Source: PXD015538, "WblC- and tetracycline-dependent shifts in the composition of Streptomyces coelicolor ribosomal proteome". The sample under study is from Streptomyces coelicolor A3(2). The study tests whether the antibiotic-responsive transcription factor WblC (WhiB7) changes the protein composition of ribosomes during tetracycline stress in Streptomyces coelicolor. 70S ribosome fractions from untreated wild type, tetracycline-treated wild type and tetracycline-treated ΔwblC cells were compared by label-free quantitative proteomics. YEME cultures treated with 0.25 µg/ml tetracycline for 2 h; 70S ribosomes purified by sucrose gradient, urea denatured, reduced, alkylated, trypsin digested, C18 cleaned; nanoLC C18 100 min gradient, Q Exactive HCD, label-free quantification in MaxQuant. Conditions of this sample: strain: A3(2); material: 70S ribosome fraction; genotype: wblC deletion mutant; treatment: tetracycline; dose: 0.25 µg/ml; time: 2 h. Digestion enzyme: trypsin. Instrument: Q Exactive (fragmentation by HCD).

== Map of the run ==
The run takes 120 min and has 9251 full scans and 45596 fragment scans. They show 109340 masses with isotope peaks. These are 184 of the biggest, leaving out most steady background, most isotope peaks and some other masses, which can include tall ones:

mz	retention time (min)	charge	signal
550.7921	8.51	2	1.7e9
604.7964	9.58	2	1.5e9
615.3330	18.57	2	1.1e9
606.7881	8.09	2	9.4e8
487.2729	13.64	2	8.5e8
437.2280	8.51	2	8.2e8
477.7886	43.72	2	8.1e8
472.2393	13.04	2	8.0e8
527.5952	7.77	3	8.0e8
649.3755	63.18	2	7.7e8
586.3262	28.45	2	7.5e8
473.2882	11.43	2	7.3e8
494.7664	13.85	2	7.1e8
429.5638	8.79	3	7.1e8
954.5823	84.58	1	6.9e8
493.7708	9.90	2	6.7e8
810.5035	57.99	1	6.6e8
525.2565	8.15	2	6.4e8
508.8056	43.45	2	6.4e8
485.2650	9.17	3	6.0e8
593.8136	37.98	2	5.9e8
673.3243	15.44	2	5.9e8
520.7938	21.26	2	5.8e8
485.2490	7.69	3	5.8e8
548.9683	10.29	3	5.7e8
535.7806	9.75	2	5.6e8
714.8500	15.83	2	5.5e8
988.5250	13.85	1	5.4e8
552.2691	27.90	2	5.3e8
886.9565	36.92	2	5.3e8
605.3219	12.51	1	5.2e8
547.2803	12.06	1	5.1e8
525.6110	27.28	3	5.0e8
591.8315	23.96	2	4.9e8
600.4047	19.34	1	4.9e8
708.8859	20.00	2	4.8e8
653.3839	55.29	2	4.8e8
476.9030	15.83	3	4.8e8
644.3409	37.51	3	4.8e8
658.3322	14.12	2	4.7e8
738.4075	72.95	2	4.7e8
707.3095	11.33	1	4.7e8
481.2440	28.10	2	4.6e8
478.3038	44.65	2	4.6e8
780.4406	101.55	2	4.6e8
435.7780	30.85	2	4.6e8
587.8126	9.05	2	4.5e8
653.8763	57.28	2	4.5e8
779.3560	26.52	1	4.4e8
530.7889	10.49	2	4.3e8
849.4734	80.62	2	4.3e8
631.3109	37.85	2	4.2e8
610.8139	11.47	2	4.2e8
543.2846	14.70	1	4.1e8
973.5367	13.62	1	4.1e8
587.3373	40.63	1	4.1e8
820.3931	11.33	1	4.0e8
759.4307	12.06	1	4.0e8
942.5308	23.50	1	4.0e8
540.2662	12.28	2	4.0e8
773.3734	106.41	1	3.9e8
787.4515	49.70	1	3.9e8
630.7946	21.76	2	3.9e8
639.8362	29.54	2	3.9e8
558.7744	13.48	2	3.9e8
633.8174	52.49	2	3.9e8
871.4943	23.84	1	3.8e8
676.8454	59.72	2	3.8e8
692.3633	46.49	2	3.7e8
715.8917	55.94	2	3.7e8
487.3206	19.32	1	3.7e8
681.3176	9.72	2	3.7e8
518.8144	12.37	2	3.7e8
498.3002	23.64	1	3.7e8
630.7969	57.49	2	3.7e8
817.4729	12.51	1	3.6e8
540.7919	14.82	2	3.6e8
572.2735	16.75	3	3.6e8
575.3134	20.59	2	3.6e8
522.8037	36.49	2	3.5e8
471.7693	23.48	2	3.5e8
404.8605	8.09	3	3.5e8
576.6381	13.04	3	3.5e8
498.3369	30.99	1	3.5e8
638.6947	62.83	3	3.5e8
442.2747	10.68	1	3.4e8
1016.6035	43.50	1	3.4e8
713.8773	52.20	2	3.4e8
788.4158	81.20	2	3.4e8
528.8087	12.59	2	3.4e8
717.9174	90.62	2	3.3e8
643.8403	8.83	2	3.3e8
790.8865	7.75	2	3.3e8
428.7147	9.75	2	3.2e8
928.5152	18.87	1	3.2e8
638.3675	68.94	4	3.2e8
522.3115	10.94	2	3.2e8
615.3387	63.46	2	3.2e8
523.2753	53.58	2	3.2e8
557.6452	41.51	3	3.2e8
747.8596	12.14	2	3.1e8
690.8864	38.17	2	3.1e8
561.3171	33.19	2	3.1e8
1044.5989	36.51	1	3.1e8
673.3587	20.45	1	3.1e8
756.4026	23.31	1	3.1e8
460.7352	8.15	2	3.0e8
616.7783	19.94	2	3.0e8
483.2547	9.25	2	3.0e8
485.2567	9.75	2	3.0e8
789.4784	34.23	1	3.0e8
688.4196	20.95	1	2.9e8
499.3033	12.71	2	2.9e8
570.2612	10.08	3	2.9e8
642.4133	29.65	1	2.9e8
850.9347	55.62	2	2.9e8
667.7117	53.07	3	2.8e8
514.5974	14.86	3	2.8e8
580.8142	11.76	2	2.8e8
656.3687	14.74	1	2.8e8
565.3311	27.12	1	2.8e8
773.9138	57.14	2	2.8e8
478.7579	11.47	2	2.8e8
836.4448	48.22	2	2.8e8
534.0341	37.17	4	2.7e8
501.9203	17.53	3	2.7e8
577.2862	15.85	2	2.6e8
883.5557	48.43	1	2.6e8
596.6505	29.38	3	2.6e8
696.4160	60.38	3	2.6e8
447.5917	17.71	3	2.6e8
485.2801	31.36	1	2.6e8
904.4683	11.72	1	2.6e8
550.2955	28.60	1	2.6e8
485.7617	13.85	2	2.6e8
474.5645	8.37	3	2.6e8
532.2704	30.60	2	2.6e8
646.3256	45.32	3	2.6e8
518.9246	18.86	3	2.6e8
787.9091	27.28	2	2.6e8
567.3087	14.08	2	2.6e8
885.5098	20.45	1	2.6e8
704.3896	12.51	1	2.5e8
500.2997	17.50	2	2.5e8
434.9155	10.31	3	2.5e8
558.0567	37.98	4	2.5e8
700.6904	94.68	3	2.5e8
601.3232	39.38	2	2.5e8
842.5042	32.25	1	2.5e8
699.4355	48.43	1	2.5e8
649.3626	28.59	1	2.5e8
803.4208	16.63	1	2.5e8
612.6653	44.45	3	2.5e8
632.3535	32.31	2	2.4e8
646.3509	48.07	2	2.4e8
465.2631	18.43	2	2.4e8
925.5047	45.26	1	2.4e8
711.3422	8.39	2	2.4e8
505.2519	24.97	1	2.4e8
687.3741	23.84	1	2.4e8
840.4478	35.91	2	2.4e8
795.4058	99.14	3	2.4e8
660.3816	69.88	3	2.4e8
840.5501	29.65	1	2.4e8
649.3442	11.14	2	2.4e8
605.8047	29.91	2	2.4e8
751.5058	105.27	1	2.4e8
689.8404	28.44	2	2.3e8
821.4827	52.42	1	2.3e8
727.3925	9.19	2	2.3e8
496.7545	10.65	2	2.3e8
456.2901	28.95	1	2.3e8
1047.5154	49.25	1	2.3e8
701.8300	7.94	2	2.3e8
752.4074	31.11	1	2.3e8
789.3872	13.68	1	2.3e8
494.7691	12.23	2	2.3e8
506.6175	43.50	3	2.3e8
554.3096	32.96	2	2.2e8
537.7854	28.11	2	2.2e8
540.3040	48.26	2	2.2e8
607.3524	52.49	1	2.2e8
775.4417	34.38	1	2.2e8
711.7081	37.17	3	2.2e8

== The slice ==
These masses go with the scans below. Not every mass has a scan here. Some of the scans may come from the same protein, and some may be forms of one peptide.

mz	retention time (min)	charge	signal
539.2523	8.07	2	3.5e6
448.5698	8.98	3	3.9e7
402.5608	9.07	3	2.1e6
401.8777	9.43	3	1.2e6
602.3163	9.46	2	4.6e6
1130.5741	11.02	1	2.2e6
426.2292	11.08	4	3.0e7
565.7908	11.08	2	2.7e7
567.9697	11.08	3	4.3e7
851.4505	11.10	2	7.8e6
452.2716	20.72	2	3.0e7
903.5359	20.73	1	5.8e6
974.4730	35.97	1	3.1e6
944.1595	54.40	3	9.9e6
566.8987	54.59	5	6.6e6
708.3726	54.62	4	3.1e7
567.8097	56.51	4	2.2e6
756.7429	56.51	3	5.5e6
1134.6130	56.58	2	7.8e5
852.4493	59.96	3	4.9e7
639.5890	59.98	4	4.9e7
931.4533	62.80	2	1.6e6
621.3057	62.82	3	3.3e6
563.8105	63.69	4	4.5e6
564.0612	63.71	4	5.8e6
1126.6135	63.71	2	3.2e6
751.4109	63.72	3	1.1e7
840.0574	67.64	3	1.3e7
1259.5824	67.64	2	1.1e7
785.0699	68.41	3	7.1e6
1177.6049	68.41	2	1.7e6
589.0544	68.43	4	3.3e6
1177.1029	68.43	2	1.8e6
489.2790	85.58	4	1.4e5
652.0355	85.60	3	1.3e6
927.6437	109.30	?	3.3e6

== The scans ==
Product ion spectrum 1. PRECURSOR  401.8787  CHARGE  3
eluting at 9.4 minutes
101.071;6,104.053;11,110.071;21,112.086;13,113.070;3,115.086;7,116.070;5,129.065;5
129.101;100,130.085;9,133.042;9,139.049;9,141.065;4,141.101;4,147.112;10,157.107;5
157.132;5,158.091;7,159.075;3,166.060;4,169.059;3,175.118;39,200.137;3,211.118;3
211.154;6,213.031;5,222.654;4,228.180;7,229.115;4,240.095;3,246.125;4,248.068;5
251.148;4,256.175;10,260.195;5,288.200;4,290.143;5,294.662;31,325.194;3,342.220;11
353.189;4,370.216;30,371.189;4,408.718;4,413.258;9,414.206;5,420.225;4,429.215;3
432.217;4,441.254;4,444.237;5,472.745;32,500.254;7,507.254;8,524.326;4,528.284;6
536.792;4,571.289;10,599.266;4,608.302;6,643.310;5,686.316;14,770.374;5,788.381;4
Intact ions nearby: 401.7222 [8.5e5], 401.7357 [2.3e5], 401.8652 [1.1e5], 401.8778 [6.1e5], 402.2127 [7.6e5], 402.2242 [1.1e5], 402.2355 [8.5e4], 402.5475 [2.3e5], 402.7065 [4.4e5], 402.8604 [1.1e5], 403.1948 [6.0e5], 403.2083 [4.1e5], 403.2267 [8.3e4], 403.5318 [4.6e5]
Best candidate: MKGAIDAARDR
Confidence: 99%
Peak annotations: 175.118: y_1; 472.745: y_9 2+; 294.662: y_5 2+; 686.316: y_6-NH3; 112.086: immonium R-NH3; 104.053: immonium M; 571.289: y_5-NH3; 500.254: y_4-NH3; 158.091: y_1-NH3; 528.284: y_10-NH3 2+; 157.107: y_1-H2O; 444.237: y_8 2+; 414.206: internal-DAAR; 290.143: y_2; 536.792: y_10 2+; 251.148: b_5 2+; 371.189: internal-AIDA; 408.718: y_7 2+; 429.215: y_3-NH3

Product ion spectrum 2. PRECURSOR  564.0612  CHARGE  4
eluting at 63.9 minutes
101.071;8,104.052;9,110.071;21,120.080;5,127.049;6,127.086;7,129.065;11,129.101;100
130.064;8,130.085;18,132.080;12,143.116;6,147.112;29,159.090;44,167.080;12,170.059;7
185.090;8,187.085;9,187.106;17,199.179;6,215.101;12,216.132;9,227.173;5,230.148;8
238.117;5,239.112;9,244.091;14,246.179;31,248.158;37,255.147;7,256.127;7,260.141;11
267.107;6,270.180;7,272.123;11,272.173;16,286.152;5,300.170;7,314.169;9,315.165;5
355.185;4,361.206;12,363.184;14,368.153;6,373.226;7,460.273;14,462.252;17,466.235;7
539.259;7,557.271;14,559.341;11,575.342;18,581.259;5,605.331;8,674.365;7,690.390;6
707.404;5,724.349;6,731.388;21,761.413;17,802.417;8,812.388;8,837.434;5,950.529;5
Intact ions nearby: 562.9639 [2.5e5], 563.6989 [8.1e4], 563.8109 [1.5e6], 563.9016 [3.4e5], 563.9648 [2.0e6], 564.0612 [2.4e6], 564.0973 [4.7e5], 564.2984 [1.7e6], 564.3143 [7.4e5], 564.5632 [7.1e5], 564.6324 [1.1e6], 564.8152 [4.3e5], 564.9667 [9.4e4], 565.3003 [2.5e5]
Best candidate: MKIILTHEVSGLGAAGDVVDVK picked at isotope +1
Confidence: 99%
Peak annotations: 129.101: y_1-H2O; 246.179: y_2; 147.112: y_1; 110.071: immonium H; 731.388: y_7; 130.085: y_1-NH3; 761.413: b_15 2+; 460.273: y_4; 244.091: internal-AGD; 361.206: y_3; 272.123: internal-GDV; 559.341: y_5; 260.141: b_2; 314.169: internal-DVV; 104.052: immonium M; 605.331: b_11 2+; 802.417: y_8; 674.365: y_6; 373.226: b_3; 690.390: b_13 2+; 368.153: internal-THE; 315.165: internal-SGLG

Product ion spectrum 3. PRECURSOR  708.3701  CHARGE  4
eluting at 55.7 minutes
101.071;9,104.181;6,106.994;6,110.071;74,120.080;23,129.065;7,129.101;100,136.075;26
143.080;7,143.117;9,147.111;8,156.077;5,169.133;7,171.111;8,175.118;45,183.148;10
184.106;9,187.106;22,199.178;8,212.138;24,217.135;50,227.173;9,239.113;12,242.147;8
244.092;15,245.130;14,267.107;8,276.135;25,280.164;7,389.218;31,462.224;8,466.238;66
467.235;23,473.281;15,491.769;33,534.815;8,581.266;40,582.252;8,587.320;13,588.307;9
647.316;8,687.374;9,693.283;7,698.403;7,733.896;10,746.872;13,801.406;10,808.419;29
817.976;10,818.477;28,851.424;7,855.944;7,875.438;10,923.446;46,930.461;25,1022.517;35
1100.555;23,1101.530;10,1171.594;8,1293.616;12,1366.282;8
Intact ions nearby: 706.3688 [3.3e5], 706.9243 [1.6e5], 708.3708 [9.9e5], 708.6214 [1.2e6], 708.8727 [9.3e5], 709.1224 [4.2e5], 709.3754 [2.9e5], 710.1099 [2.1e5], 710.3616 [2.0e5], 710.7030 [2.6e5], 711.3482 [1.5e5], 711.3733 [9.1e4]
Best candidate: M[+15.9949]KIILTHEVSGLGAAGDVVDVKDGYAR
Confidence: 99%
Peak annotations: 110.071: immonium H; 466.238: y_4; 923.446: y_8; 175.118: y_1; 581.266: y_5; 1022.517: y_9; 491.769: b_8 2+; 389.218: b_3; 808.419: y_7; 136.075: immonium Y; 276.135: b_2; 212.138: b_2-CH4SO; 187.106: internal-VS; 244.092: internal-AGD; 746.872: y_15 2+; 1293.616: y_12; 239.113: internal-TH; 733.896: b_14 2+; 875.438: y_18 2+; 227.173: internal-II; 101.071: internal-GA-CO; 143.117: internal-GL-CO; 647.316: y_12 2+; 267.107: internal-HE; 462.224: y_8 2+; 242.147: internal-LGA; 171.111: internal-GL; 199.178: internal-II-CO; 129.065: internal-GA; 143.080: internal-AA

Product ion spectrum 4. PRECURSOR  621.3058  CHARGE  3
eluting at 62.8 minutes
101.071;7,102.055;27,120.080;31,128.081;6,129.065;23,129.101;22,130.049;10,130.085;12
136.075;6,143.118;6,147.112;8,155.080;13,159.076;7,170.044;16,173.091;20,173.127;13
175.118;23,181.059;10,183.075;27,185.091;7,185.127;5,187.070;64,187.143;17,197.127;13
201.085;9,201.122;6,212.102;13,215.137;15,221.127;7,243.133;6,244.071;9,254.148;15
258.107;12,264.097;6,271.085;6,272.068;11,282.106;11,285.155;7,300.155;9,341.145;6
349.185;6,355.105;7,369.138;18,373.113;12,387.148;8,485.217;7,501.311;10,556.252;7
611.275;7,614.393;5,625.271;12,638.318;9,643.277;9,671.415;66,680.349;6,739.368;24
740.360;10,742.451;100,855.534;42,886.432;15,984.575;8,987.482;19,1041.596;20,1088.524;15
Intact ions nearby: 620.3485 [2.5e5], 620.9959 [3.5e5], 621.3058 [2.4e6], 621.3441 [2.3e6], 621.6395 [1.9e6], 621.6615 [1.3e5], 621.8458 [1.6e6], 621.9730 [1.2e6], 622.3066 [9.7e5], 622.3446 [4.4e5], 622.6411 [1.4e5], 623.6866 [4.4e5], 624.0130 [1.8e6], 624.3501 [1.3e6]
Best candidate: QC[+57.0215]TLASLTTFTYRGDK
Confidence: 90%
Peak annotations: 120.080: immonium F; 739.368: y_6; 129.101: y_1-H2O; 987.482: y_8; 886.432: y_7; 1088.524: y_9; 373.113: b_3-NH3; 130.085: y_1-NH3; 272.068: b_2-NH3; 638.318: y_5; 643.277: b_6-H2O; 147.112: y_1; 556.252: b_5-H2O; 101.071: a_1; 485.217: b_4-H2O; 680.349: y_12 2+; 136.075: immonium Y; 271.085: b_2-H2O
Another precursor seems to contribute: EAGEIAGLNVLR/2 at m/z 621.34, with 175.118: y_1; 201.085: b_2; 258.107: b_3; 387.148: b_4; 501.311: y_4; 614.393: y_5; 671.415: y_6; 742.451: y_7; 855.534: y_8; 984.575: y_9; 1041.596: y_10

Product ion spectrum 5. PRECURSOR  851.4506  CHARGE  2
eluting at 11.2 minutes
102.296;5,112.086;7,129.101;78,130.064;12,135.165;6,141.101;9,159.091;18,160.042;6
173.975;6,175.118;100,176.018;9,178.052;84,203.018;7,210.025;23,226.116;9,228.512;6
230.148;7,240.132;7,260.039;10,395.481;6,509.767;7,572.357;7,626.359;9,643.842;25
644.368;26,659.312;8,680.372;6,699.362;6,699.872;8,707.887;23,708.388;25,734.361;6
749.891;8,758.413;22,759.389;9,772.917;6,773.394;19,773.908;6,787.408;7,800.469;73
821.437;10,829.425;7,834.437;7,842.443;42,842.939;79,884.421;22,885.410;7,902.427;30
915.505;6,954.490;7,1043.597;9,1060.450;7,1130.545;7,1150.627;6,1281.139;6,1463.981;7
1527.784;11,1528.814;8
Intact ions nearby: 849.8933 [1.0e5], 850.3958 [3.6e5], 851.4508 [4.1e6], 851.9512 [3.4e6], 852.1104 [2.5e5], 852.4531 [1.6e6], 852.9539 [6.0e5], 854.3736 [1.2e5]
Best candidate: WTKGGEKDVEQIRR
Confidence: 99%
Peak annotations: 175.118: y_1; 842.939: precursor-NH3 2+; 800.469: y_6; 842.443: precursor-H2O 2+; 902.427: b_8; 643.842: y_11 2+; 708.388: y_12 2+ 13C; 707.887: y_12 2+; 758.413: y_13 2+; 884.421: b_8-H2O; 159.091: immonium W; 1527.784: b_13; 1043.597: y_8; 749.891: y_13-NH3 2+; 659.312: b_6; 885.410: b_8-NH3; 1130.545: b_10; 230.148: internal-TK; 112.086: immonium R-NH3; 572.357: y_4; 787.408: b_7; 915.505: y_7

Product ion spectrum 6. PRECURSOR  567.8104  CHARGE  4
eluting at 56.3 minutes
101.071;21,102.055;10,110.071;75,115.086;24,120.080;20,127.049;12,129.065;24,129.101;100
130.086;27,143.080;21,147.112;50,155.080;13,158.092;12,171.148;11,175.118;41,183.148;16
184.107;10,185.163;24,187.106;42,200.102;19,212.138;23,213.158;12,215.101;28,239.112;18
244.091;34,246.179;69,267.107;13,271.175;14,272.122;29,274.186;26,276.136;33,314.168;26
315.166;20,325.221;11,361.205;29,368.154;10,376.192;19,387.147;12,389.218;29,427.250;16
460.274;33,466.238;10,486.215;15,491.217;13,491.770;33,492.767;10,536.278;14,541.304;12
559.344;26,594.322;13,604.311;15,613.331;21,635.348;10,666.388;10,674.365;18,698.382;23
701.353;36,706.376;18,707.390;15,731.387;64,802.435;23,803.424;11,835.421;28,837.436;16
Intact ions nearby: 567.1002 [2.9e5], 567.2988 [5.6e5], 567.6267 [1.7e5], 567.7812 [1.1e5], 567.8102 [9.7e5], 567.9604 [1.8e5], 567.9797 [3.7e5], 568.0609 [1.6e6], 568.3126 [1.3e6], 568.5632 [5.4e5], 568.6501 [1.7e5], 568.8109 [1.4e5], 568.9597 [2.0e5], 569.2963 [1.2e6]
Relative to scan 3, this peptide measures about 562.24 Da lighter. Shared peaks include that scan's b_2, b_3 and b_8 2+. Moved by the same mass: scan 3's y_7 to 246.179 (y_2 here), y_8 to 361.205 (y_3 here), y_9 to 460.274 (y_4 here), y_12 to 731.387 (y_7 here).
Best candidate: M[+15.9949]KIILTHEVSGLGAAGDVVDVK
Confidence: 99%
Peak annotations: 129.101: y_1-H2O; 110.071: immonium H; 246.179: y_2; 731.387: y_7; 147.112: y_1; 187.106: internal-VS; 244.091: internal-AGD; 460.274: y_4; 276.136: b_2; 491.770: b_8 2+; 389.218: b_3; 272.122: internal-GDV; 361.205: y_3; 215.101: internal-DV; 130.086: y_1-NH3; 559.344: y_5; 314.168: internal-DVV; 129.065: internal-GA; 115.086: internal-AA-CO; 698.382: b_13 2+; 212.138: b_2-CH4SO; 143.080: internal-AA; 613.331: b_11 2+; 101.071: internal-GA-CO; 315.166: internal-SGLG; 200.102: internal-GAA; 239.112: internal-TH; 674.365: y_6; 427.250: b_7 2+; 267.107: internal-HE; 541.304: b_9 2+; 325.221: b_3-CH4SO; 102.055: immonium E; 368.154: internal-THE

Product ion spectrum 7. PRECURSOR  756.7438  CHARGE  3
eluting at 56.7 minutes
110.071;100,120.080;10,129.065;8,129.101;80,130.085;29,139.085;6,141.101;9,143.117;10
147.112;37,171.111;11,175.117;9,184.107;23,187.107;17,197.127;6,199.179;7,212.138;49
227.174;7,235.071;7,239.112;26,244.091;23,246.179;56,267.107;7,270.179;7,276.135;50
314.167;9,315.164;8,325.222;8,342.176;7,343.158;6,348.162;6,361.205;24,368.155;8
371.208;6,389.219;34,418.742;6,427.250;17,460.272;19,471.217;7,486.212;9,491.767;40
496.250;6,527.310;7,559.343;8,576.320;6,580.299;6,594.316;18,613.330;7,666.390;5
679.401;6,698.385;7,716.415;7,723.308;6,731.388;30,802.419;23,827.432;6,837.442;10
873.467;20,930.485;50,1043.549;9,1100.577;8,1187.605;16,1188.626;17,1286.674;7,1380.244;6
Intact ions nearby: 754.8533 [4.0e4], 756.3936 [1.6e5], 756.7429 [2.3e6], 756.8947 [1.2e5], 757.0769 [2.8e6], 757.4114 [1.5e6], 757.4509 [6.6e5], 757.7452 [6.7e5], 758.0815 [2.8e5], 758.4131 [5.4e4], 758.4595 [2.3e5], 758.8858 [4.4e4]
Same neutral mass as scan 6, at another charge and at about the same time. Shared peaks include scan 6's b_11 2+, b_13 2+, y_1, y_2, y_3, y_4, y_5 and y_7.
Best candidate: M[+15.9949]KIILTHEVSGLGAAGDVVDVK
Confidence: 99%
Peak annotations: 110.071: immonium H; 129.101: y_1-H2O; 246.179: y_2; 276.135: b_2; 930.485: y_10; 212.138: b_2-CH4SO; 491.767: b_8 2+; 147.112: y_1; 389.219: b_3; 731.388: y_7; 130.085: y_1-NH3; 239.112: internal-TH; 361.205: y_3; 244.091: internal-AGD; 802.419: y_8; 873.467: y_9; 460.272: y_4; 594.316: y_13 2+; 427.250: b_7 2+; 187.107: internal-VS; 1187.605: y_13; 171.111: internal-GL; 143.117: internal-GL-CO; 1043.549: y_11; 314.167: internal-DVV; 1100.577: y_12; 129.065: internal-GA; 559.343: y_5; 368.155: internal-THE; 325.222: b_3-CH4SO; 315.164: internal-SGLG; 227.174: internal-II; 1286.674: y_14; 267.107: internal-HE; 613.330: b_11 2+; 199.179: internal-II-CO; 698.385: b_13 2+; 371.208: b_3-H2O; 576.320: b_10-NH3 2+; 418.742: b_7-NH3 2+; 343.158: internal-AGDV; 827.432: y_17 2+

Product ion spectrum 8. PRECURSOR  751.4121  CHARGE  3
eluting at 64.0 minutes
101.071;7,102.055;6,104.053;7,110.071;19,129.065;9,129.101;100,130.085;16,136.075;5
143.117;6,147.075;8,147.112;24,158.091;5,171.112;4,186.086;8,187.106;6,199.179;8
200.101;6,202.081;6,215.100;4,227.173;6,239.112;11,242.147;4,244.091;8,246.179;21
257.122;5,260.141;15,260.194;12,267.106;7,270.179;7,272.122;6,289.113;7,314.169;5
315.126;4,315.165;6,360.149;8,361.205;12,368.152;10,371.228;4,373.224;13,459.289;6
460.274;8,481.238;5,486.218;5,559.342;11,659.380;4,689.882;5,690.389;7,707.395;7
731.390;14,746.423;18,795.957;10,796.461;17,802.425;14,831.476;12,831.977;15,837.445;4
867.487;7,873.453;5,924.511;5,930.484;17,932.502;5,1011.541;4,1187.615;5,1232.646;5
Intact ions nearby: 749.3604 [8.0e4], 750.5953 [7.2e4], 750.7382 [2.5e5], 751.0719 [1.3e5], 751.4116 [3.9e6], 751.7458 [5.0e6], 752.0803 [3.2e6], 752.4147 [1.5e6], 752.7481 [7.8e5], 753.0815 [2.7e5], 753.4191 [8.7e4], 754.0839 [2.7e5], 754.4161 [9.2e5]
Compared with scan 7, the neutral mass is about 16.00 Da lighter. Recurring here: scan 7's y_3, y_4, y_5, y_7, y_8, y_9, y_10 and y_13. Moved by the same mass, divided by the ion's charge: that scan's b_2 to 260.141, b_3 to 373.224, b_13 2+ to 690.389.
Best candidate: MKIILTHEVSGLGAAGDVVDVK
Confidence: 99%
Peak annotations: 129.101: y_1-H2O; 147.112: y_1; 246.179: y_2; 110.071: immonium H; 930.484: y_10; 130.085: y_1-NH3; 260.141: b_2; 802.425: y_8; 731.390: y_7; 373.224: b_3; 361.205: y_3; 559.342: y_5; 368.152: internal-THE; 244.091: internal-AGD; 460.274: y_4; 690.389: b_13 2+; 104.053: immonium M; 272.122: internal-GDV; 200.101: internal-GAA; 315.165: internal-SGLG; 102.055: immonium E; 481.238: internal-LTHE; 873.453: y_9; 314.169: internal-DVV; 257.122: internal-GAAG; 1187.615: y_13; 242.147: internal-LGA; 315.126: internal-AAGD

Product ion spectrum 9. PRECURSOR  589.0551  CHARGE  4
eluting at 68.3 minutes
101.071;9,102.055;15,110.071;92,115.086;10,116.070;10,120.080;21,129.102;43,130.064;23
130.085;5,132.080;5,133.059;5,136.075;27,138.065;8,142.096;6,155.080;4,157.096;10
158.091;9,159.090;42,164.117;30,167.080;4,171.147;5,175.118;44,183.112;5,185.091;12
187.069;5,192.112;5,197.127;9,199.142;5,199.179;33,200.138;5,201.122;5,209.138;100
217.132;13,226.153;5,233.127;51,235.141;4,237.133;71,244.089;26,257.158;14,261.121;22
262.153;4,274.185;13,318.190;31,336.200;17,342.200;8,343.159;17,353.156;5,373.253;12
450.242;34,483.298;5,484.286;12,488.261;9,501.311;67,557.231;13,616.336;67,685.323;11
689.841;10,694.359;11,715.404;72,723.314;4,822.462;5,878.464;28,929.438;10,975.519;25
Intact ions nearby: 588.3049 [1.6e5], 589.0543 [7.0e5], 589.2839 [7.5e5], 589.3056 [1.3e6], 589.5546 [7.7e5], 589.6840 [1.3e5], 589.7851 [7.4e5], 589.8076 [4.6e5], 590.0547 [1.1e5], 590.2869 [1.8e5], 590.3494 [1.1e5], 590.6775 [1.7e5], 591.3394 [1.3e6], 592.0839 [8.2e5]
Best candidate: HVVNPFKPSWGEPYVDQVVR
Confidence: 99%
Peak annotations: 209.138: a_2; 110.071: immonium H; 715.404: y_6; 237.133: b_2; 616.336: y_5; 501.311: y_4; 233.127: internal-PY-CO; 175.118: y_1; 159.090: immonium W; 450.242: b_4; 318.190: b_3-H2O; 878.464: y_7; 136.075: immonium Y; 244.089: internal-DQ; 975.519: y_8; 261.121: internal-PY; 120.080: immonium F; 336.200: b_3; 343.159: internal-VDQ; 102.055: immonium E; 257.158: y_2-NH3; 557.231: internal-PSWGE; 274.185: y_2; 484.286: y_4-NH3; 373.253: y_3; 185.091: internal-PS; 694.359: b_6; 157.096: internal-PS-CO; 689.841: b_12 2+; 101.071: immonium Q; 488.261: y_8 2+; 158.091: y_1-NH3; 187.069: internal-GE; 199.142: internal-VV; 822.462: b_7; 483.298: y_4-H2O; 171.147: internal-VV-CO; 226.153: internal-KP; 167.080: internal-PS-H2O

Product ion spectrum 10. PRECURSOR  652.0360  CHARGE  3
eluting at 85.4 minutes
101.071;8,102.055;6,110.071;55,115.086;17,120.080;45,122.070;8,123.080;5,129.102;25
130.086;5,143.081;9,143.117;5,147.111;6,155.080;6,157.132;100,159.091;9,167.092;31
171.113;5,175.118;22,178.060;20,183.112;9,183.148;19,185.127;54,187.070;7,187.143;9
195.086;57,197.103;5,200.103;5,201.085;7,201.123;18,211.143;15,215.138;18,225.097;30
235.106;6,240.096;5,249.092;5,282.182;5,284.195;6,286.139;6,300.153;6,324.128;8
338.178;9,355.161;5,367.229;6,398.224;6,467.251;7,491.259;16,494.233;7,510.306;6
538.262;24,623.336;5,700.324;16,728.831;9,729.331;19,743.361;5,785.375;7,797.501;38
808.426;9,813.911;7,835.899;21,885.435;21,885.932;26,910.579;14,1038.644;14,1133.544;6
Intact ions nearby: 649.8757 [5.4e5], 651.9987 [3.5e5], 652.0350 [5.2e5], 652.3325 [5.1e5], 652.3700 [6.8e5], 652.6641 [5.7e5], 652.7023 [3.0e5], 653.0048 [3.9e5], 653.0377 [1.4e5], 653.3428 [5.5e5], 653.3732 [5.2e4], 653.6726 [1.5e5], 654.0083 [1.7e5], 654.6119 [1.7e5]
Best candidate: GHEAVVVSHQLPIWILR
Confidence: 90%
Peak annotations: 195.086: b_2; 110.071: immonium H; 797.501: y_6; 167.092: a_2; 175.118: y_1; 910.579: y_7; 1038.644: y_8; 159.091: immonium W; 324.128: b_3; 101.071: immonium Q; 494.233: b_5; 300.153: internal-EAV; 102.055: immonium E; 510.306: internal-LPIW

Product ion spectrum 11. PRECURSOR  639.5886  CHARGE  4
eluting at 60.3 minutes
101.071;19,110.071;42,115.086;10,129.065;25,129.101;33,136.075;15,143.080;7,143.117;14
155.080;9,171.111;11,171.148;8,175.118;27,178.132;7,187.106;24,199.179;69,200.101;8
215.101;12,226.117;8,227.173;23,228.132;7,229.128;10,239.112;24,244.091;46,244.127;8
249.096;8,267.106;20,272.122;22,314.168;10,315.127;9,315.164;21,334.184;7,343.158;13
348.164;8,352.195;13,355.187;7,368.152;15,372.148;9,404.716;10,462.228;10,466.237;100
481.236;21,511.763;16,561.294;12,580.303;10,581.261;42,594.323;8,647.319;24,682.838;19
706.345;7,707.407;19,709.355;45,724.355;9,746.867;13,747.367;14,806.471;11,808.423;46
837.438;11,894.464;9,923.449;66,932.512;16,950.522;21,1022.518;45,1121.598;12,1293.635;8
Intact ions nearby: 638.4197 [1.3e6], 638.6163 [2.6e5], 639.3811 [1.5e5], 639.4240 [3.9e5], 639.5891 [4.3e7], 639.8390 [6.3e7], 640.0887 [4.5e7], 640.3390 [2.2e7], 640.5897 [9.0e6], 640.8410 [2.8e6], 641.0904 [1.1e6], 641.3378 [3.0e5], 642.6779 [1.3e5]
Against scan 3, the neutral mass is about 275.13 Da lighter. The peaks in common include scan 3's y_5, y_7, y_8, y_8 2+, y_9, y_12, y_12 2+ and y_15 2+.
Best candidate: IILTHEVSGLGAAGDVVDVKDGYAR
Confidence: 99%
Peak annotations: 466.237: y_4; 199.179: a_2; 923.449: y_8; 244.091: internal-AGD; 808.423: y_7; 709.355: y_6; 1022.518: y_9; 110.071: immonium H; 581.261: y_5; 175.118: y_1; 129.065: internal-GA; 187.106: internal-VS; 647.319: y_12 2+; 239.112: internal-TH; 227.173: b_2; 272.122: internal-GDV; 950.522: b_9; 315.164: internal-SGLG; 481.236: internal-LTHE; 267.106: internal-HE; 101.071: internal-GA-CO; 707.407: b_6; 682.838: y_13 2+; 511.763: y_9 2+; 932.512: b_9-H2O; 136.075: immonium Y; 368.152: internal-THE; 143.117: internal-GL-CO; 747.367: y_15 2+ 13C; 746.867: y_15 2+; 352.195: internal-LTH; 343.158: internal-AGDV; 215.101: internal-DV; 561.294: y_10 2+; 806.471: b_7; 171.111: internal-GL; 404.716: y_7 2+; 314.168: internal-DVV; 229.128: y_2-NH3; 462.228: y_8 2+; 115.086: internal-AA-CO; 315.127: internal-AAGD; 249.096: internal-HE-H2O; 244.127: internal-KD; 200.101: internal-GAA; 1293.635: y_12; 143.080: internal-AA; 334.184: internal-LTH-H2O; 228.132: internal-GLG

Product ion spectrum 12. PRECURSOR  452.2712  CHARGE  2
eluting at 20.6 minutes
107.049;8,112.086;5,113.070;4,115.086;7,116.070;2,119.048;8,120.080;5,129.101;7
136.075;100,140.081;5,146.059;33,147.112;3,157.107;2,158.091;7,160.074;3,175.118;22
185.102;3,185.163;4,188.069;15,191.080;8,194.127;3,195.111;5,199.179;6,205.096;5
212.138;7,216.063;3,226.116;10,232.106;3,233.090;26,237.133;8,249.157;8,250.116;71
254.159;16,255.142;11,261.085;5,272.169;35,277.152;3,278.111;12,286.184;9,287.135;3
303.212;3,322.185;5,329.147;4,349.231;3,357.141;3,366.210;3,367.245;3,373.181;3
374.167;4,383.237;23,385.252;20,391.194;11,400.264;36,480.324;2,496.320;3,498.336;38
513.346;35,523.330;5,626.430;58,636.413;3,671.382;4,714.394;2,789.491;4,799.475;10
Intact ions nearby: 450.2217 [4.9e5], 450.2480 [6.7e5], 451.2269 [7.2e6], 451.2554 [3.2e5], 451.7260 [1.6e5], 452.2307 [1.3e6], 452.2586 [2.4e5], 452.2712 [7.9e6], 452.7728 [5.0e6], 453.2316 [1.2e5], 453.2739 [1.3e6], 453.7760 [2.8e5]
Best candidate: NYLIPRK
Confidence: 99%
Peak annotations: 136.075: immonium Y; 250.116: a_2; 626.430: y_5; 400.264: y_3; 513.346: y_4; 383.237: y_3-NH3; 254.159: internal-PR; 278.111: b_2; 391.194: b_3; 286.184: y_2-NH3; 249.157: internal-YL-CO; 129.101: y_1-H2O; 261.085: b_2-NH3; 112.086: immonium R-NH3; 789.491: y_6; 374.167: b_3-NH3; 277.152: internal-YL; 496.320: y_4-NH3; 303.212: y_2; 373.181: b_3-H2O; 367.245: internal-IPR; 147.112: y_1; 480.324: internal-LIPR

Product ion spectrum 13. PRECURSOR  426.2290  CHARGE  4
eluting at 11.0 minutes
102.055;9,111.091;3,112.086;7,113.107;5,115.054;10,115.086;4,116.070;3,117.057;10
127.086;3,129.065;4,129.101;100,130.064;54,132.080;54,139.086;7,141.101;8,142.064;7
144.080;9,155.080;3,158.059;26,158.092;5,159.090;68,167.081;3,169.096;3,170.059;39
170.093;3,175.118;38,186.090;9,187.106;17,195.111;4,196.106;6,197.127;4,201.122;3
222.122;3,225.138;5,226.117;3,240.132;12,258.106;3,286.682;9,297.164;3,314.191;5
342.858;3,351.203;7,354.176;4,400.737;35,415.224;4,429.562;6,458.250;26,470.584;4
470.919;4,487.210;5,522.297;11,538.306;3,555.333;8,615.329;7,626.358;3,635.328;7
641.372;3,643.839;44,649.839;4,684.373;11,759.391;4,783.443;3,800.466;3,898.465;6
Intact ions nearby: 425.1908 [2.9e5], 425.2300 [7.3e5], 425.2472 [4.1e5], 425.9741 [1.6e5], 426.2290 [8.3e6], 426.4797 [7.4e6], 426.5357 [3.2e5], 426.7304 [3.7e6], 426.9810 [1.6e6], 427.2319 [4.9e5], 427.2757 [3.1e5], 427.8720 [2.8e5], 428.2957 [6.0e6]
Same neutral mass as scan 5, in a different charge state and at about the same time. Recurring here: that scan's y_1, y_6 and y_11 2+.
Best candidate: WTKGGEKDVEQIRR
Confidence: 99%
Peak annotations: 159.090: immonium W; 643.839: y_11 2+; 175.118: y_1; 400.737: y_6 2+; 458.250: y_7 2+; 522.297: y_8 2+; 684.373: y_5-NH3; 286.682: y_4 2+; 102.055: immonium E; 555.333: y_4-NH3; 112.086: immonium R-NH3; 351.203: y_5 2+; 635.328: y_11-NH3 2+; 615.329: y_10 2+; 429.562: y_11 3+; 898.465: y_7-NH3; 314.191: y_2-NH3; 158.092: y_1-NH3; 800.466: y_6; 783.443: y_6-NH3

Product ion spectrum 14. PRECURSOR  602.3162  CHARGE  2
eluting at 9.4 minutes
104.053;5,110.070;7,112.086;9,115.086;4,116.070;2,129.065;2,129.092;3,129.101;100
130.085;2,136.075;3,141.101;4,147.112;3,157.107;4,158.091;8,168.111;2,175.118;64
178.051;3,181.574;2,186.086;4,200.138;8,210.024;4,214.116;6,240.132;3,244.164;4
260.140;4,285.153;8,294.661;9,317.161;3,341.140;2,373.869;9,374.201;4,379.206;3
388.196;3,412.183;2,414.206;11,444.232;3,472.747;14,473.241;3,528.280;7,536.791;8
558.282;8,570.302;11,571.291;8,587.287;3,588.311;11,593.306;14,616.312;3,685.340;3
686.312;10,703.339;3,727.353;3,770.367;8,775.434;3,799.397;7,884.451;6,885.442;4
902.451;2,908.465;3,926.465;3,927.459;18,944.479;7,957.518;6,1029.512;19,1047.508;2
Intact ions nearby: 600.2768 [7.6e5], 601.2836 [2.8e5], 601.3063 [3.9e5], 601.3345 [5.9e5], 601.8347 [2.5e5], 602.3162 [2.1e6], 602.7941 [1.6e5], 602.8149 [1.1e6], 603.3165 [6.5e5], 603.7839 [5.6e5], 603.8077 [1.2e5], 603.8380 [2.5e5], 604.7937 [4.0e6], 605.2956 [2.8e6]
Same neutral mass as scan 1, in a different charge state and at about the same time. Recurring here: scan 1's y_1, y_5 2+, y_8 2+, y_9 2+ and y_10 2+.
Best candidate: MKGAIDAARDR
Confidence: 99%
Peak annotations: 175.118: y_1; 1029.512: b_10; 927.459: y_9-NH3; 593.306: precursor-H2O 2+; 472.747: y_9 2+; 414.206: internal-DAAR; 570.302: y_5-H2O; 588.311: y_5; 686.312: y_6-NH3; 294.661: y_5 2+; 112.086: immonium R-NH3; 158.091: y_1-NH3; 536.791: y_10 2+; 571.291: y_5-NH3; 944.479: y_9; 799.397: y_7-NH3; 528.280: y_10-NH3 2+; 104.053: immonium M; 157.107: y_1-H2O; 260.140: b_2; 926.465: y_9-H2O; 685.340: y_6-H2O; 444.232: y_8 2+; 616.312: b_6; 388.196: b_4; 317.161: b_3; 703.339: y_6; 129.065: internal-GA

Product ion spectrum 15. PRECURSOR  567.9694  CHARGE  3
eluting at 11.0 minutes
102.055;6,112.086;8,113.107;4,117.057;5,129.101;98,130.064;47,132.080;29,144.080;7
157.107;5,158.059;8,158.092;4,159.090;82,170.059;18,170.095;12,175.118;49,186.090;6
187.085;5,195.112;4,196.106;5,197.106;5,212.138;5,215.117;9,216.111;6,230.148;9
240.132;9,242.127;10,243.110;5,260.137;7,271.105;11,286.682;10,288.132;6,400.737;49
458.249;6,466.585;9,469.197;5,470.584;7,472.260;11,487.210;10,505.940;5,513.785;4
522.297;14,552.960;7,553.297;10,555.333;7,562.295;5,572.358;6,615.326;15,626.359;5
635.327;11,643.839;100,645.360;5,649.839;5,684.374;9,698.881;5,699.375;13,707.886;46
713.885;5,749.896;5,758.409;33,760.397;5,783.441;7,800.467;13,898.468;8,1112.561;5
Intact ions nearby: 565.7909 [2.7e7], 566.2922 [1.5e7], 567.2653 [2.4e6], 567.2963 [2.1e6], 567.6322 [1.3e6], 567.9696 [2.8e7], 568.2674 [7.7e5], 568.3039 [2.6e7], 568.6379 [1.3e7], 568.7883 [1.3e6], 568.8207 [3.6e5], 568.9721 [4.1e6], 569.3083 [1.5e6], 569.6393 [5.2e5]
Same neutral mass as scan 5, in a different charge state and at about the same time. Shared peaks include scan 5's y_1, y_4, y_6, y_11 2+, y_12 2+ and y_13 2+.
Best candidate: WTKGGEKDVEQIRR
Confidence: 99%
Peak annotations: 643.839: y_11 2+; 159.090: immonium W; 175.118: y_1; 400.737: y_6 2+; 707.886: y_12 2+; 758.409: y_13 2+; 615.326: y_10 2+; 522.297: y_8 2+; 800.467: y_6; 699.375: y_12-NH3 2+; 472.260: y_12 3+; 635.327: y_11-NH3 2+; 286.682: y_4 2+; 684.374: y_5-NH3; 230.148: internal-TK; 898.468: y_7-NH3; 112.086: immonium R-NH3; 783.441: y_6-NH3; 260.137: a_2; 555.333: y_4-NH3; 102.055: immonium E; 458.249: y_7 2+; 288.132: b_2; 572.358: y_4; 562.295: precursor-NH3 3+; 749.896: y_13-NH3 2+; 505.940: y_13 3+; 157.107: y_1-H2O; 212.138: internal-TK-H2O; 698.881: y_12-H2O 2+; 513.785: y_8-NH3 2+; 158.092: y_1-NH3

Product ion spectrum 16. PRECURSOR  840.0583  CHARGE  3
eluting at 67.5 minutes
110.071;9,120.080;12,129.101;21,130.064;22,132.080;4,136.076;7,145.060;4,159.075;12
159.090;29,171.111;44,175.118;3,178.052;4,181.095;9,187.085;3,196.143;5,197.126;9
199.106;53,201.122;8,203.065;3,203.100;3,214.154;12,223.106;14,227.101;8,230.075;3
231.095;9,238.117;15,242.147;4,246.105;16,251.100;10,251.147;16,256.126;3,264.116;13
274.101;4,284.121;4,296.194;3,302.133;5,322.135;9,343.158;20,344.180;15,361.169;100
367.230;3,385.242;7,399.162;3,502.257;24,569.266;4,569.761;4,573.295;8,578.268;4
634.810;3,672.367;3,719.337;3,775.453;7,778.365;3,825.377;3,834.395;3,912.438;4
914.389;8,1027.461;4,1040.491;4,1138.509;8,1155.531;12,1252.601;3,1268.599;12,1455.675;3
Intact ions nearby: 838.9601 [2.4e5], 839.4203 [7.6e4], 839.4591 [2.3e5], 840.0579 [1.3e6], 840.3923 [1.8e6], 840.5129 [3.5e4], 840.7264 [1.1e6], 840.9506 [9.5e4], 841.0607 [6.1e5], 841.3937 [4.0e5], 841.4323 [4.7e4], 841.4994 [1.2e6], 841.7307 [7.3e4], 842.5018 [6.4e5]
Best candidate: QIQADRAEQDLWTEATDSVPTGS
Confidence: 90%
Peak annotations: 361.169: y_4; 159.090: immonium W; 343.158: y_4-H2O; 246.105: y_3-H2O; 238.117: internal-PTG-H2O; 264.116: y_3; 214.154: a_2; 1268.599: b_11; 1155.531: b_10; 1138.509: b_10-NH3; 302.133: internal-TEA; 242.147: b_2; 569.761: b_10-NH3 2+; 569.266: b_10-H2O 2+; 1040.491: b_9; 145.060: y_2-H2O; 912.438: b_8; 284.121: internal-TEA-H2O; 578.268: b_10 2+; 256.126: internal-PTG; 719.337: b_12-NH3 2+; 634.810: b_11 2+; 778.365: b_13 2+

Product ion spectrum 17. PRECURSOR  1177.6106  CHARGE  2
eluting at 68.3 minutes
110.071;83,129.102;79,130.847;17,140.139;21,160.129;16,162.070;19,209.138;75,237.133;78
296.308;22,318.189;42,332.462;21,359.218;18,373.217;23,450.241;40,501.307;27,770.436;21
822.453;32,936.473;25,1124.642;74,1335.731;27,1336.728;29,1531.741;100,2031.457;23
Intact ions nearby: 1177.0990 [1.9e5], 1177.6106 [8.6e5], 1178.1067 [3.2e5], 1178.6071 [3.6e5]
Best candidate: HVVNPFKPSWGEPYVDQVVR picked at isotope +1
Confidence: 60%
Peak annotations: 1531.741: y_13; 110.071: immonium H; 237.133: b_2; 209.138: a_2; 318.189: b_3-H2O; 450.241: b_4; 822.453: b_7; 501.307: y_4; 373.217: internal-PFK

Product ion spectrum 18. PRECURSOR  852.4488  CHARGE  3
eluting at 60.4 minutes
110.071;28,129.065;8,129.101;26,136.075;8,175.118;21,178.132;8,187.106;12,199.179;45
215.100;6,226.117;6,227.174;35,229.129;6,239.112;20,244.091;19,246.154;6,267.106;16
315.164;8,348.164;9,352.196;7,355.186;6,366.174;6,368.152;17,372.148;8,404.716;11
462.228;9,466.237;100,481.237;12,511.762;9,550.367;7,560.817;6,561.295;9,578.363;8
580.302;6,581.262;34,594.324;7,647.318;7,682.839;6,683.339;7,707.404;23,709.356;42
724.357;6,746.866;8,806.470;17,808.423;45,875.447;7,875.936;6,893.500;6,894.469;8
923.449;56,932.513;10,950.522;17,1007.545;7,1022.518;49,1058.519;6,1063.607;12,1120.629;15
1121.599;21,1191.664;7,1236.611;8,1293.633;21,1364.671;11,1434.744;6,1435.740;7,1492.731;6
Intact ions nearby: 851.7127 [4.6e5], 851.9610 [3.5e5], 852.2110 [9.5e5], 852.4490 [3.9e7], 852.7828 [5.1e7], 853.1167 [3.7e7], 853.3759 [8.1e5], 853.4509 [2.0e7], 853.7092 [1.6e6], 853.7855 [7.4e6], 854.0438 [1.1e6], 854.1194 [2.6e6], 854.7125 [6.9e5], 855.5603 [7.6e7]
The same neutral mass as scan 11, at another charge and at about the same time. Shared peaks include that scan's y_8 2+, y_9, y_9 2+, y_10 2+, y_12, y_12 2+, y_13 2+ and y_15 2+.
Best candidate: IILTHEVSGLGAAGDVVDVKDGYAR
Confidence: 99%
Peak annotations: 466.237: y_4; 923.449: y_8; 1022.518: y_9; 199.179: a_2; 808.423: y_7; 709.356: y_6; 227.174: b_2; 581.262: y_5; 110.071: immonium H; 707.404: b_6; 175.118: y_1; 1293.633: y_12; 239.112: internal-TH; 244.091: internal-AGD; 806.470: b_7; 950.522: b_9; 368.152: internal-THE; 267.106: internal-HE; 1120.629: b_11; 187.106: internal-VS; 1063.607: b_10; 481.237: internal-LTHE; 404.716: y_7 2+; 1364.671: y_13; 932.513: b_9-H2O; 561.295: y_10 2+; 462.228: y_8 2+; 348.164: internal-HEV-H2O; 511.762: y_9 2+; 136.075: immonium Y; 315.164: internal-SGLG; 1236.611: y_11; 129.065: internal-GA; 578.363: b_5; 746.866: y_15 2+; 1191.664: b_12; 352.196: internal-LTH; 550.367: a_5; 683.339: y_13 2+ 13C; 647.318: y_12 2+; 1435.740: b_15 13C; 1434.744: b_15; 366.174: internal-HEV; 560.817: b_11 2+; 682.839: y_13 2+; 215.100: internal-DV; 355.186: y_6 2+; 893.500: b_8; 229.129: y_2-NH3; 246.154: y_2; 1492.731: y_15

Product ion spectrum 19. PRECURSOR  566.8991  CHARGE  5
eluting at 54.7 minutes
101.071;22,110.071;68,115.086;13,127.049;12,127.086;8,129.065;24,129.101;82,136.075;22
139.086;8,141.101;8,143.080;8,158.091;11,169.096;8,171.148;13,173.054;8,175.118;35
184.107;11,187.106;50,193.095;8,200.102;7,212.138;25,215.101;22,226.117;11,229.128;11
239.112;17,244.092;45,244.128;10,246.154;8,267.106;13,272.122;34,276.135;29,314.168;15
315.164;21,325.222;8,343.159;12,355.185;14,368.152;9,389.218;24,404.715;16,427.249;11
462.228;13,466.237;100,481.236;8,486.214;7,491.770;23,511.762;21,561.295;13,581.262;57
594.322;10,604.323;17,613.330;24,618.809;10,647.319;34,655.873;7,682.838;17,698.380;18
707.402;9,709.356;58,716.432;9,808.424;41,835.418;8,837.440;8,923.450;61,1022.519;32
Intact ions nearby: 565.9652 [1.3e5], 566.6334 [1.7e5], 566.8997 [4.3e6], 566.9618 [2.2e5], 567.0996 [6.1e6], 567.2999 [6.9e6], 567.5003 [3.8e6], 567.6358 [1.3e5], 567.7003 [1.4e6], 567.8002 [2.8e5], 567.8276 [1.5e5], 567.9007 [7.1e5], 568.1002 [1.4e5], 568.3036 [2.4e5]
The same neutral mass as scan 3, at another charge. Shared peaks include that scan's y_1, y_4, y_5, y_7, y_8, y_8 2+, y_9 and y_12 2+.
Best candidate: M[+15.9949]KIILTHEVSGLGAAGDVVDVKDGYAR
Confidence: 98%
Peak annotations: 466.237: y_4; 110.071: immonium H; 923.450: y_8; 709.356: y_6; 581.262: y_5; 187.106: internal-VS; 244.092: internal-AGD; 808.424: y_7; 175.118: y_1; 647.319: y_12 2+; 272.122: internal-GDV; 1022.519: y_9; 276.135: b_2; 212.138: b_2-CH4SO; 129.065: internal-GA; 389.218: b_3; 613.330: b_11 2+; 491.770: b_8 2+; 136.075: immonium Y; 215.101: internal-DV; 101.071: internal-GA-CO; 315.164: internal-SGLG; 511.762: y_9 2+; 698.380: b_13 2+; 239.112: internal-TH; 682.838: y_13 2+; 604.323: b_11-H2O 2+; 404.715: y_7 2+; 314.168: internal-DVV; 355.185: y_6 2+; 462.228: y_8 2+; 267.106: internal-HE; 115.086: internal-AA-CO; 561.295: y_10 2+; 343.159: internal-AGDV; 427.249: b_7 2+; 158.091: y_1-NH3; 229.128: y_2-NH3; 244.128: internal-KD; 618.809: y_11 2+; 368.152: internal-THE; 716.432: b_6; 325.222: b_3-CH4SO; 481.236: internal-LTHE; 143.080: internal-AA; 246.154: y_2; 173.054: internal-GD; 169.096: internal-VS-H2O; 200.102: internal-GAA

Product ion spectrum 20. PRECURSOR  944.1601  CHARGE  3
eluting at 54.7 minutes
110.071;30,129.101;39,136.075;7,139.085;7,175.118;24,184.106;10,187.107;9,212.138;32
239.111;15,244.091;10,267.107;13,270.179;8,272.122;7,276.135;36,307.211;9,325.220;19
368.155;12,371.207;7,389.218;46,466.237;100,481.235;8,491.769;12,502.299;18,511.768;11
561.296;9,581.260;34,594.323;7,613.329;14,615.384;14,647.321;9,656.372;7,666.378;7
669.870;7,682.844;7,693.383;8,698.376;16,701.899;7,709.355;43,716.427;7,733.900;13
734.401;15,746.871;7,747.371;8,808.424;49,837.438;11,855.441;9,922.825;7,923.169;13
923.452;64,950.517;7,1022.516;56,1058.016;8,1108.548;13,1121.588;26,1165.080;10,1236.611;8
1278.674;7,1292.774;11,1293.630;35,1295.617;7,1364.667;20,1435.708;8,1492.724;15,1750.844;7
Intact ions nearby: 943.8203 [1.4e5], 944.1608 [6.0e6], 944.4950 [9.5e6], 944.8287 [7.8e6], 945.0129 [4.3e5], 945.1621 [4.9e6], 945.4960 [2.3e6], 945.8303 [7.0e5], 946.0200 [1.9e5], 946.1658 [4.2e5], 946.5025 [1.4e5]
The same neutral mass as scan 19, at another charge and at about the same time. The peaks in common include scan 19's y_6, y_7, y_8, y_9, y_9 2+, y_10 2+, y_12 2+ and y_13 2+.
Best candidate: M[+15.9949]KIILTHEVSGLGAAGDVVDVKDGYAR
Confidence: 99%
Peak annotations: 466.237: y_4; 923.452: y_8; 1022.516: y_9; 808.424: y_7; 389.218: b_3; 709.355: y_6; 276.135: b_2; 1293.630: y_12; 581.260: y_5; 212.138: b_2-CH4SO; 110.071: immonium H; 1121.588: y_10; 175.118: y_1; 1364.667: y_13; 325.220: b_3-CH4SO; 502.299: b_4; 698.376: b_13 2+; 239.111: internal-TH; 1492.724: y_15; 734.401: b_14 2+ 13C; 613.329: b_11 2+; 615.384: b_5; 1108.548: y_22 2+; 267.107: internal-HE; 733.900: b_14 2+; 491.769: b_8 2+; 368.155: internal-THE; 511.768: y_9 2+; 244.091: internal-AGD; 1165.080: y_23 2+; 855.441: b_17 2+; 187.107: internal-VS; 561.296: y_10 2+; 647.321: y_12 2+; 1236.611: y_11; 481.235: internal-LTHE; 1058.016: y_21 2+; 747.371: y_15 2+ 13C; 1435.708: y_14; 746.871: y_15 2+; 669.870: b_12 2+; 371.207: b_3-H2O; 682.844: y_13 2+; 922.825: precursor-CH4SO 3+; 716.427: b_6; 272.122: internal-GDV; 136.075: immonium Y

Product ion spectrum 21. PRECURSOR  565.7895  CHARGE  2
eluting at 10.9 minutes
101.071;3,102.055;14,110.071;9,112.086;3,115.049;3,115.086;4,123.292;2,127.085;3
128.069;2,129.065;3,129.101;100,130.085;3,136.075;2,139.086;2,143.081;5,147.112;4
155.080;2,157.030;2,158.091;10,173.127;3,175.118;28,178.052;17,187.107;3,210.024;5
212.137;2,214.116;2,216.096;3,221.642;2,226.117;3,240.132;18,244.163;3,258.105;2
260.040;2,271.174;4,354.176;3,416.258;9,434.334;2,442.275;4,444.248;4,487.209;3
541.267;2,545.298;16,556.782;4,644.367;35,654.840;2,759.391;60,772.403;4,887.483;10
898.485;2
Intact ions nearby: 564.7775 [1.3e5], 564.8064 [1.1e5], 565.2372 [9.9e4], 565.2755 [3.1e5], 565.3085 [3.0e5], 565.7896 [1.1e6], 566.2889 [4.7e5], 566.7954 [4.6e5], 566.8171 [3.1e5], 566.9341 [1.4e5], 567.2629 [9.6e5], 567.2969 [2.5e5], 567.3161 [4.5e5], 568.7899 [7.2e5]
Best candidate: GGEKDVEQIR
Confidence: 99%
Peak annotations: 759.391: y_6; 644.367: y_5; 175.118: y_1; 545.298: y_4; 102.055: immonium E; 887.483: y_7; 158.091: y_1-NH3; 416.258: y_3; 271.174: y_2-NH3; 444.248: y_7 2+; 556.782: precursor-H2O 2+; 115.049: b_2; 487.209: b_5; 101.071: immonium Q; 112.086: immonium R-NH3; 216.096: a_3; 354.176: b_4-H2O; 258.105: internal-EQ

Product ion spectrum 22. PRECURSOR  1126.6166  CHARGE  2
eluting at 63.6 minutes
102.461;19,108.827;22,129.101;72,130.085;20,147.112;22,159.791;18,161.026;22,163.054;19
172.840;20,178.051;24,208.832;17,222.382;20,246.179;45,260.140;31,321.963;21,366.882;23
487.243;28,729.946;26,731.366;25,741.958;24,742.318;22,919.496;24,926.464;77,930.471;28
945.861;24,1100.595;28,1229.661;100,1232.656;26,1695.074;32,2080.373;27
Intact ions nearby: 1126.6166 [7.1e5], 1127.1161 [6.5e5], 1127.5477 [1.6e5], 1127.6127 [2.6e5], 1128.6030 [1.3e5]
Same neutral mass as scan 8, in a different charge state and at about the same time. Shared peaks include that scan's b_2, y_1, y_2 and y_10.
Best candidate: MKIILTHEVSGLGAAGDVVDVK
Confidence: 60%
Peak annotations: 129.101: y_1-H2O; 246.179: y_2; 260.140: b_2; 930.471: y_10; 1100.595: y_12; 147.112: y_1; 130.085: y_1-NH3

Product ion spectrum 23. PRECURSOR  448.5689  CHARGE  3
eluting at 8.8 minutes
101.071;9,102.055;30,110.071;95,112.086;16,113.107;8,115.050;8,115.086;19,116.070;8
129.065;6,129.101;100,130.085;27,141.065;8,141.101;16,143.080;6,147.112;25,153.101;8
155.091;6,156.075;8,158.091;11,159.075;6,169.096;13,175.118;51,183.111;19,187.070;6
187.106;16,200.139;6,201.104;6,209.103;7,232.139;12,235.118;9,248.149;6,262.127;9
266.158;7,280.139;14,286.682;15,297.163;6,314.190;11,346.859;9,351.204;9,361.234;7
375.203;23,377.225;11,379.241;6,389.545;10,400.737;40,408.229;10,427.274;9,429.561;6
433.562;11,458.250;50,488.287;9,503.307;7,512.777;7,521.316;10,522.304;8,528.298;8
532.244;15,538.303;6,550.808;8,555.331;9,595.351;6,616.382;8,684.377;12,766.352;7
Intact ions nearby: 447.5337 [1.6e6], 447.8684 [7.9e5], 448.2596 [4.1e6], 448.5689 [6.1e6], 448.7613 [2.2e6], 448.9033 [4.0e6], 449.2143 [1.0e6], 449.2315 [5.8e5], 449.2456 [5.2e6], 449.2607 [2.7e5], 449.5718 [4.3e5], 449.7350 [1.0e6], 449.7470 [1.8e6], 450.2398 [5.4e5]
Against scan 21, the neutral mass is about 213.12 Da heavier. The peaks in common include that scan's b_2 and y_1. Shifted by that mass, divided by the ion's charge: scan 21's y_7 2+ to 550.808 (y_8 2+ here).
Best candidate: GGEK[+57.0215]DVEQIRR
Confidence: 60%
Close rivals: [+57.0215]-GGEKDVEQIRR [10%]
Peak annotations under the best match: 175.118: y_1; 458.250: y_7 2+; 400.737: y_6 2+; 102.055: immonium E; 112.086: immonium R-NH3; 286.682: y_4 2+; 684.377: y_5-NH3; 158.091: y_1-NH3; 314.190: y_2-NH3; 351.204: y_5 2+; 555.331: y_4-NH3; 427.274: y_3-NH3; 101.071: immonium Q; 115.050: b_2; 550.808: y_8 2+; 429.561: y_10 3+

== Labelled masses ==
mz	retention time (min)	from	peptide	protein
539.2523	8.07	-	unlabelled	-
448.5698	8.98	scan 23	GGEK[+57.0215]DVEQIRR (uncertain)	rplI, if the peptide is right
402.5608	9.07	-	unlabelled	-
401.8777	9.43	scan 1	MKGAIDAARDR	Phosphoglycerate mutase (Q9F2R9)
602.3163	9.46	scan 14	MKGAIDAARDR	Phosphoglycerate mutase (Q9F2R9)
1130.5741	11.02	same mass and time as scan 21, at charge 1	GGEKDVEQIR	rplI
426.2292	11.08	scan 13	WTKGGEKDVEQIRR	rplI
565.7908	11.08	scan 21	GGEKDVEQIR	rplI
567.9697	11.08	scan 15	WTKGGEKDVEQIRR	rplI
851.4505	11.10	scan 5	WTKGGEKDVEQIRR	rplI
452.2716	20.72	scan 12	NYLIPRK	rplI
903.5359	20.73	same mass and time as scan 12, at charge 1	NYLIPRK	rplI
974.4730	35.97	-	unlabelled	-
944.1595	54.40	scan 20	M[+15.9949]KIILTHEVSGLGAAGDVVDVKDGYAR	rplI
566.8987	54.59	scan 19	M[+15.9949]KIILTHEVSGLGAAGDVVDVKDGYAR	rplI
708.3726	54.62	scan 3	M[+15.9949]KIILTHEVSGLGAAGDVVDVKDGYAR	rplI
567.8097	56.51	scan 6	M[+15.9949]KIILTHEVSGLGAAGDVVDVK	rplI
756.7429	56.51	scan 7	M[+15.9949]KIILTHEVSGLGAAGDVVDVK	rplI
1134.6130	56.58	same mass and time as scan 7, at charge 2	M[+15.9949]KIILTHEVSGLGAAGDVVDVK	rplI
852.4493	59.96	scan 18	IILTHEVSGLGAAGDVVDVKDGYAR	rplI
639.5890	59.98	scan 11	IILTHEVSGLGAAGDVVDVKDGYAR	rplI
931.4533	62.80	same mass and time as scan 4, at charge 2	QC[+57.0215]TLASLTTFTYRGDK	Phosphoglycerate mutase (Q9F2R9)
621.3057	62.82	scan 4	QC[+57.0215]TLASLTTFTYRGDK	Phosphoglycerate mutase (Q9F2R9)
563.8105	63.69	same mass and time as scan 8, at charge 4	MKIILTHEVSGLGAAGDVVDVK	rplI
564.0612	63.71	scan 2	MKIILTHEVSGLGAAGDVVDVK picked at isotope +1	rplI
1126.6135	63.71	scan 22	MKIILTHEVSGLGAAGDVVDVK (uncertain)	rplI, if the peptide is right
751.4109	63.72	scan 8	MKIILTHEVSGLGAAGDVVDVK	rplI
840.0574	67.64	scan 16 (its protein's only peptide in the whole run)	QIQADRAEQDLWTEATDSVPTGS	Membrane protein (Q9XA02) (rests on one peptide)
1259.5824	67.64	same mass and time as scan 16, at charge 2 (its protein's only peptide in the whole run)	QIQADRAEQDLWTEATDSVPTGS	Membrane protein (Q9XA02) (rests on one peptide)
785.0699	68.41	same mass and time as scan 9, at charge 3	HVVNPFKPSWGEPYVDQVVR	Phosphoglycerate mutase (Q9F2R9)
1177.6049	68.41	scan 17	HVVNPFKPSWGEPYVDQVVR picked at isotope +1 (uncertain)	Phosphoglycerate mutase (Q9F2R9), if the peptide is right
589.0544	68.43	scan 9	HVVNPFKPSWGEPYVDQVVR	Phosphoglycerate mutase (Q9F2R9)
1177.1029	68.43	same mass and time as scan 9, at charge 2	HVVNPFKPSWGEPYVDQVVR	Phosphoglycerate mutase (Q9F2R9)
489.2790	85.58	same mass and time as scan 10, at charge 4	GHEAVVVSHQLPIWILR	Phosphoglycerate mutase (Q9F2R9)
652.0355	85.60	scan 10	GHEAVVVSHQLPIWILR	Phosphoglycerate mutase (Q9F2R9)
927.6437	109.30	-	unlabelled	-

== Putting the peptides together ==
- Scans 1, 4, 9, 10 and 14: 4 peptides of Phosphoglycerate mutase (SCO4470, Q9F2R9). These scans cover residues 119-149, 152-168 and 184-199 of its 233 residues. Scan 17 may belong here too.
- Scans 2, 3, 5, 6, 7, 8, 11, 12, 13, 15, 18, 19, 20 and 21: 6 peptides of Large ribosomal subunit protein bL9 (rplI, Q9X8U5). These scans cover residues 1-34 and 39-52 of its 148 residues. Scans 22 and 23 may belong here too.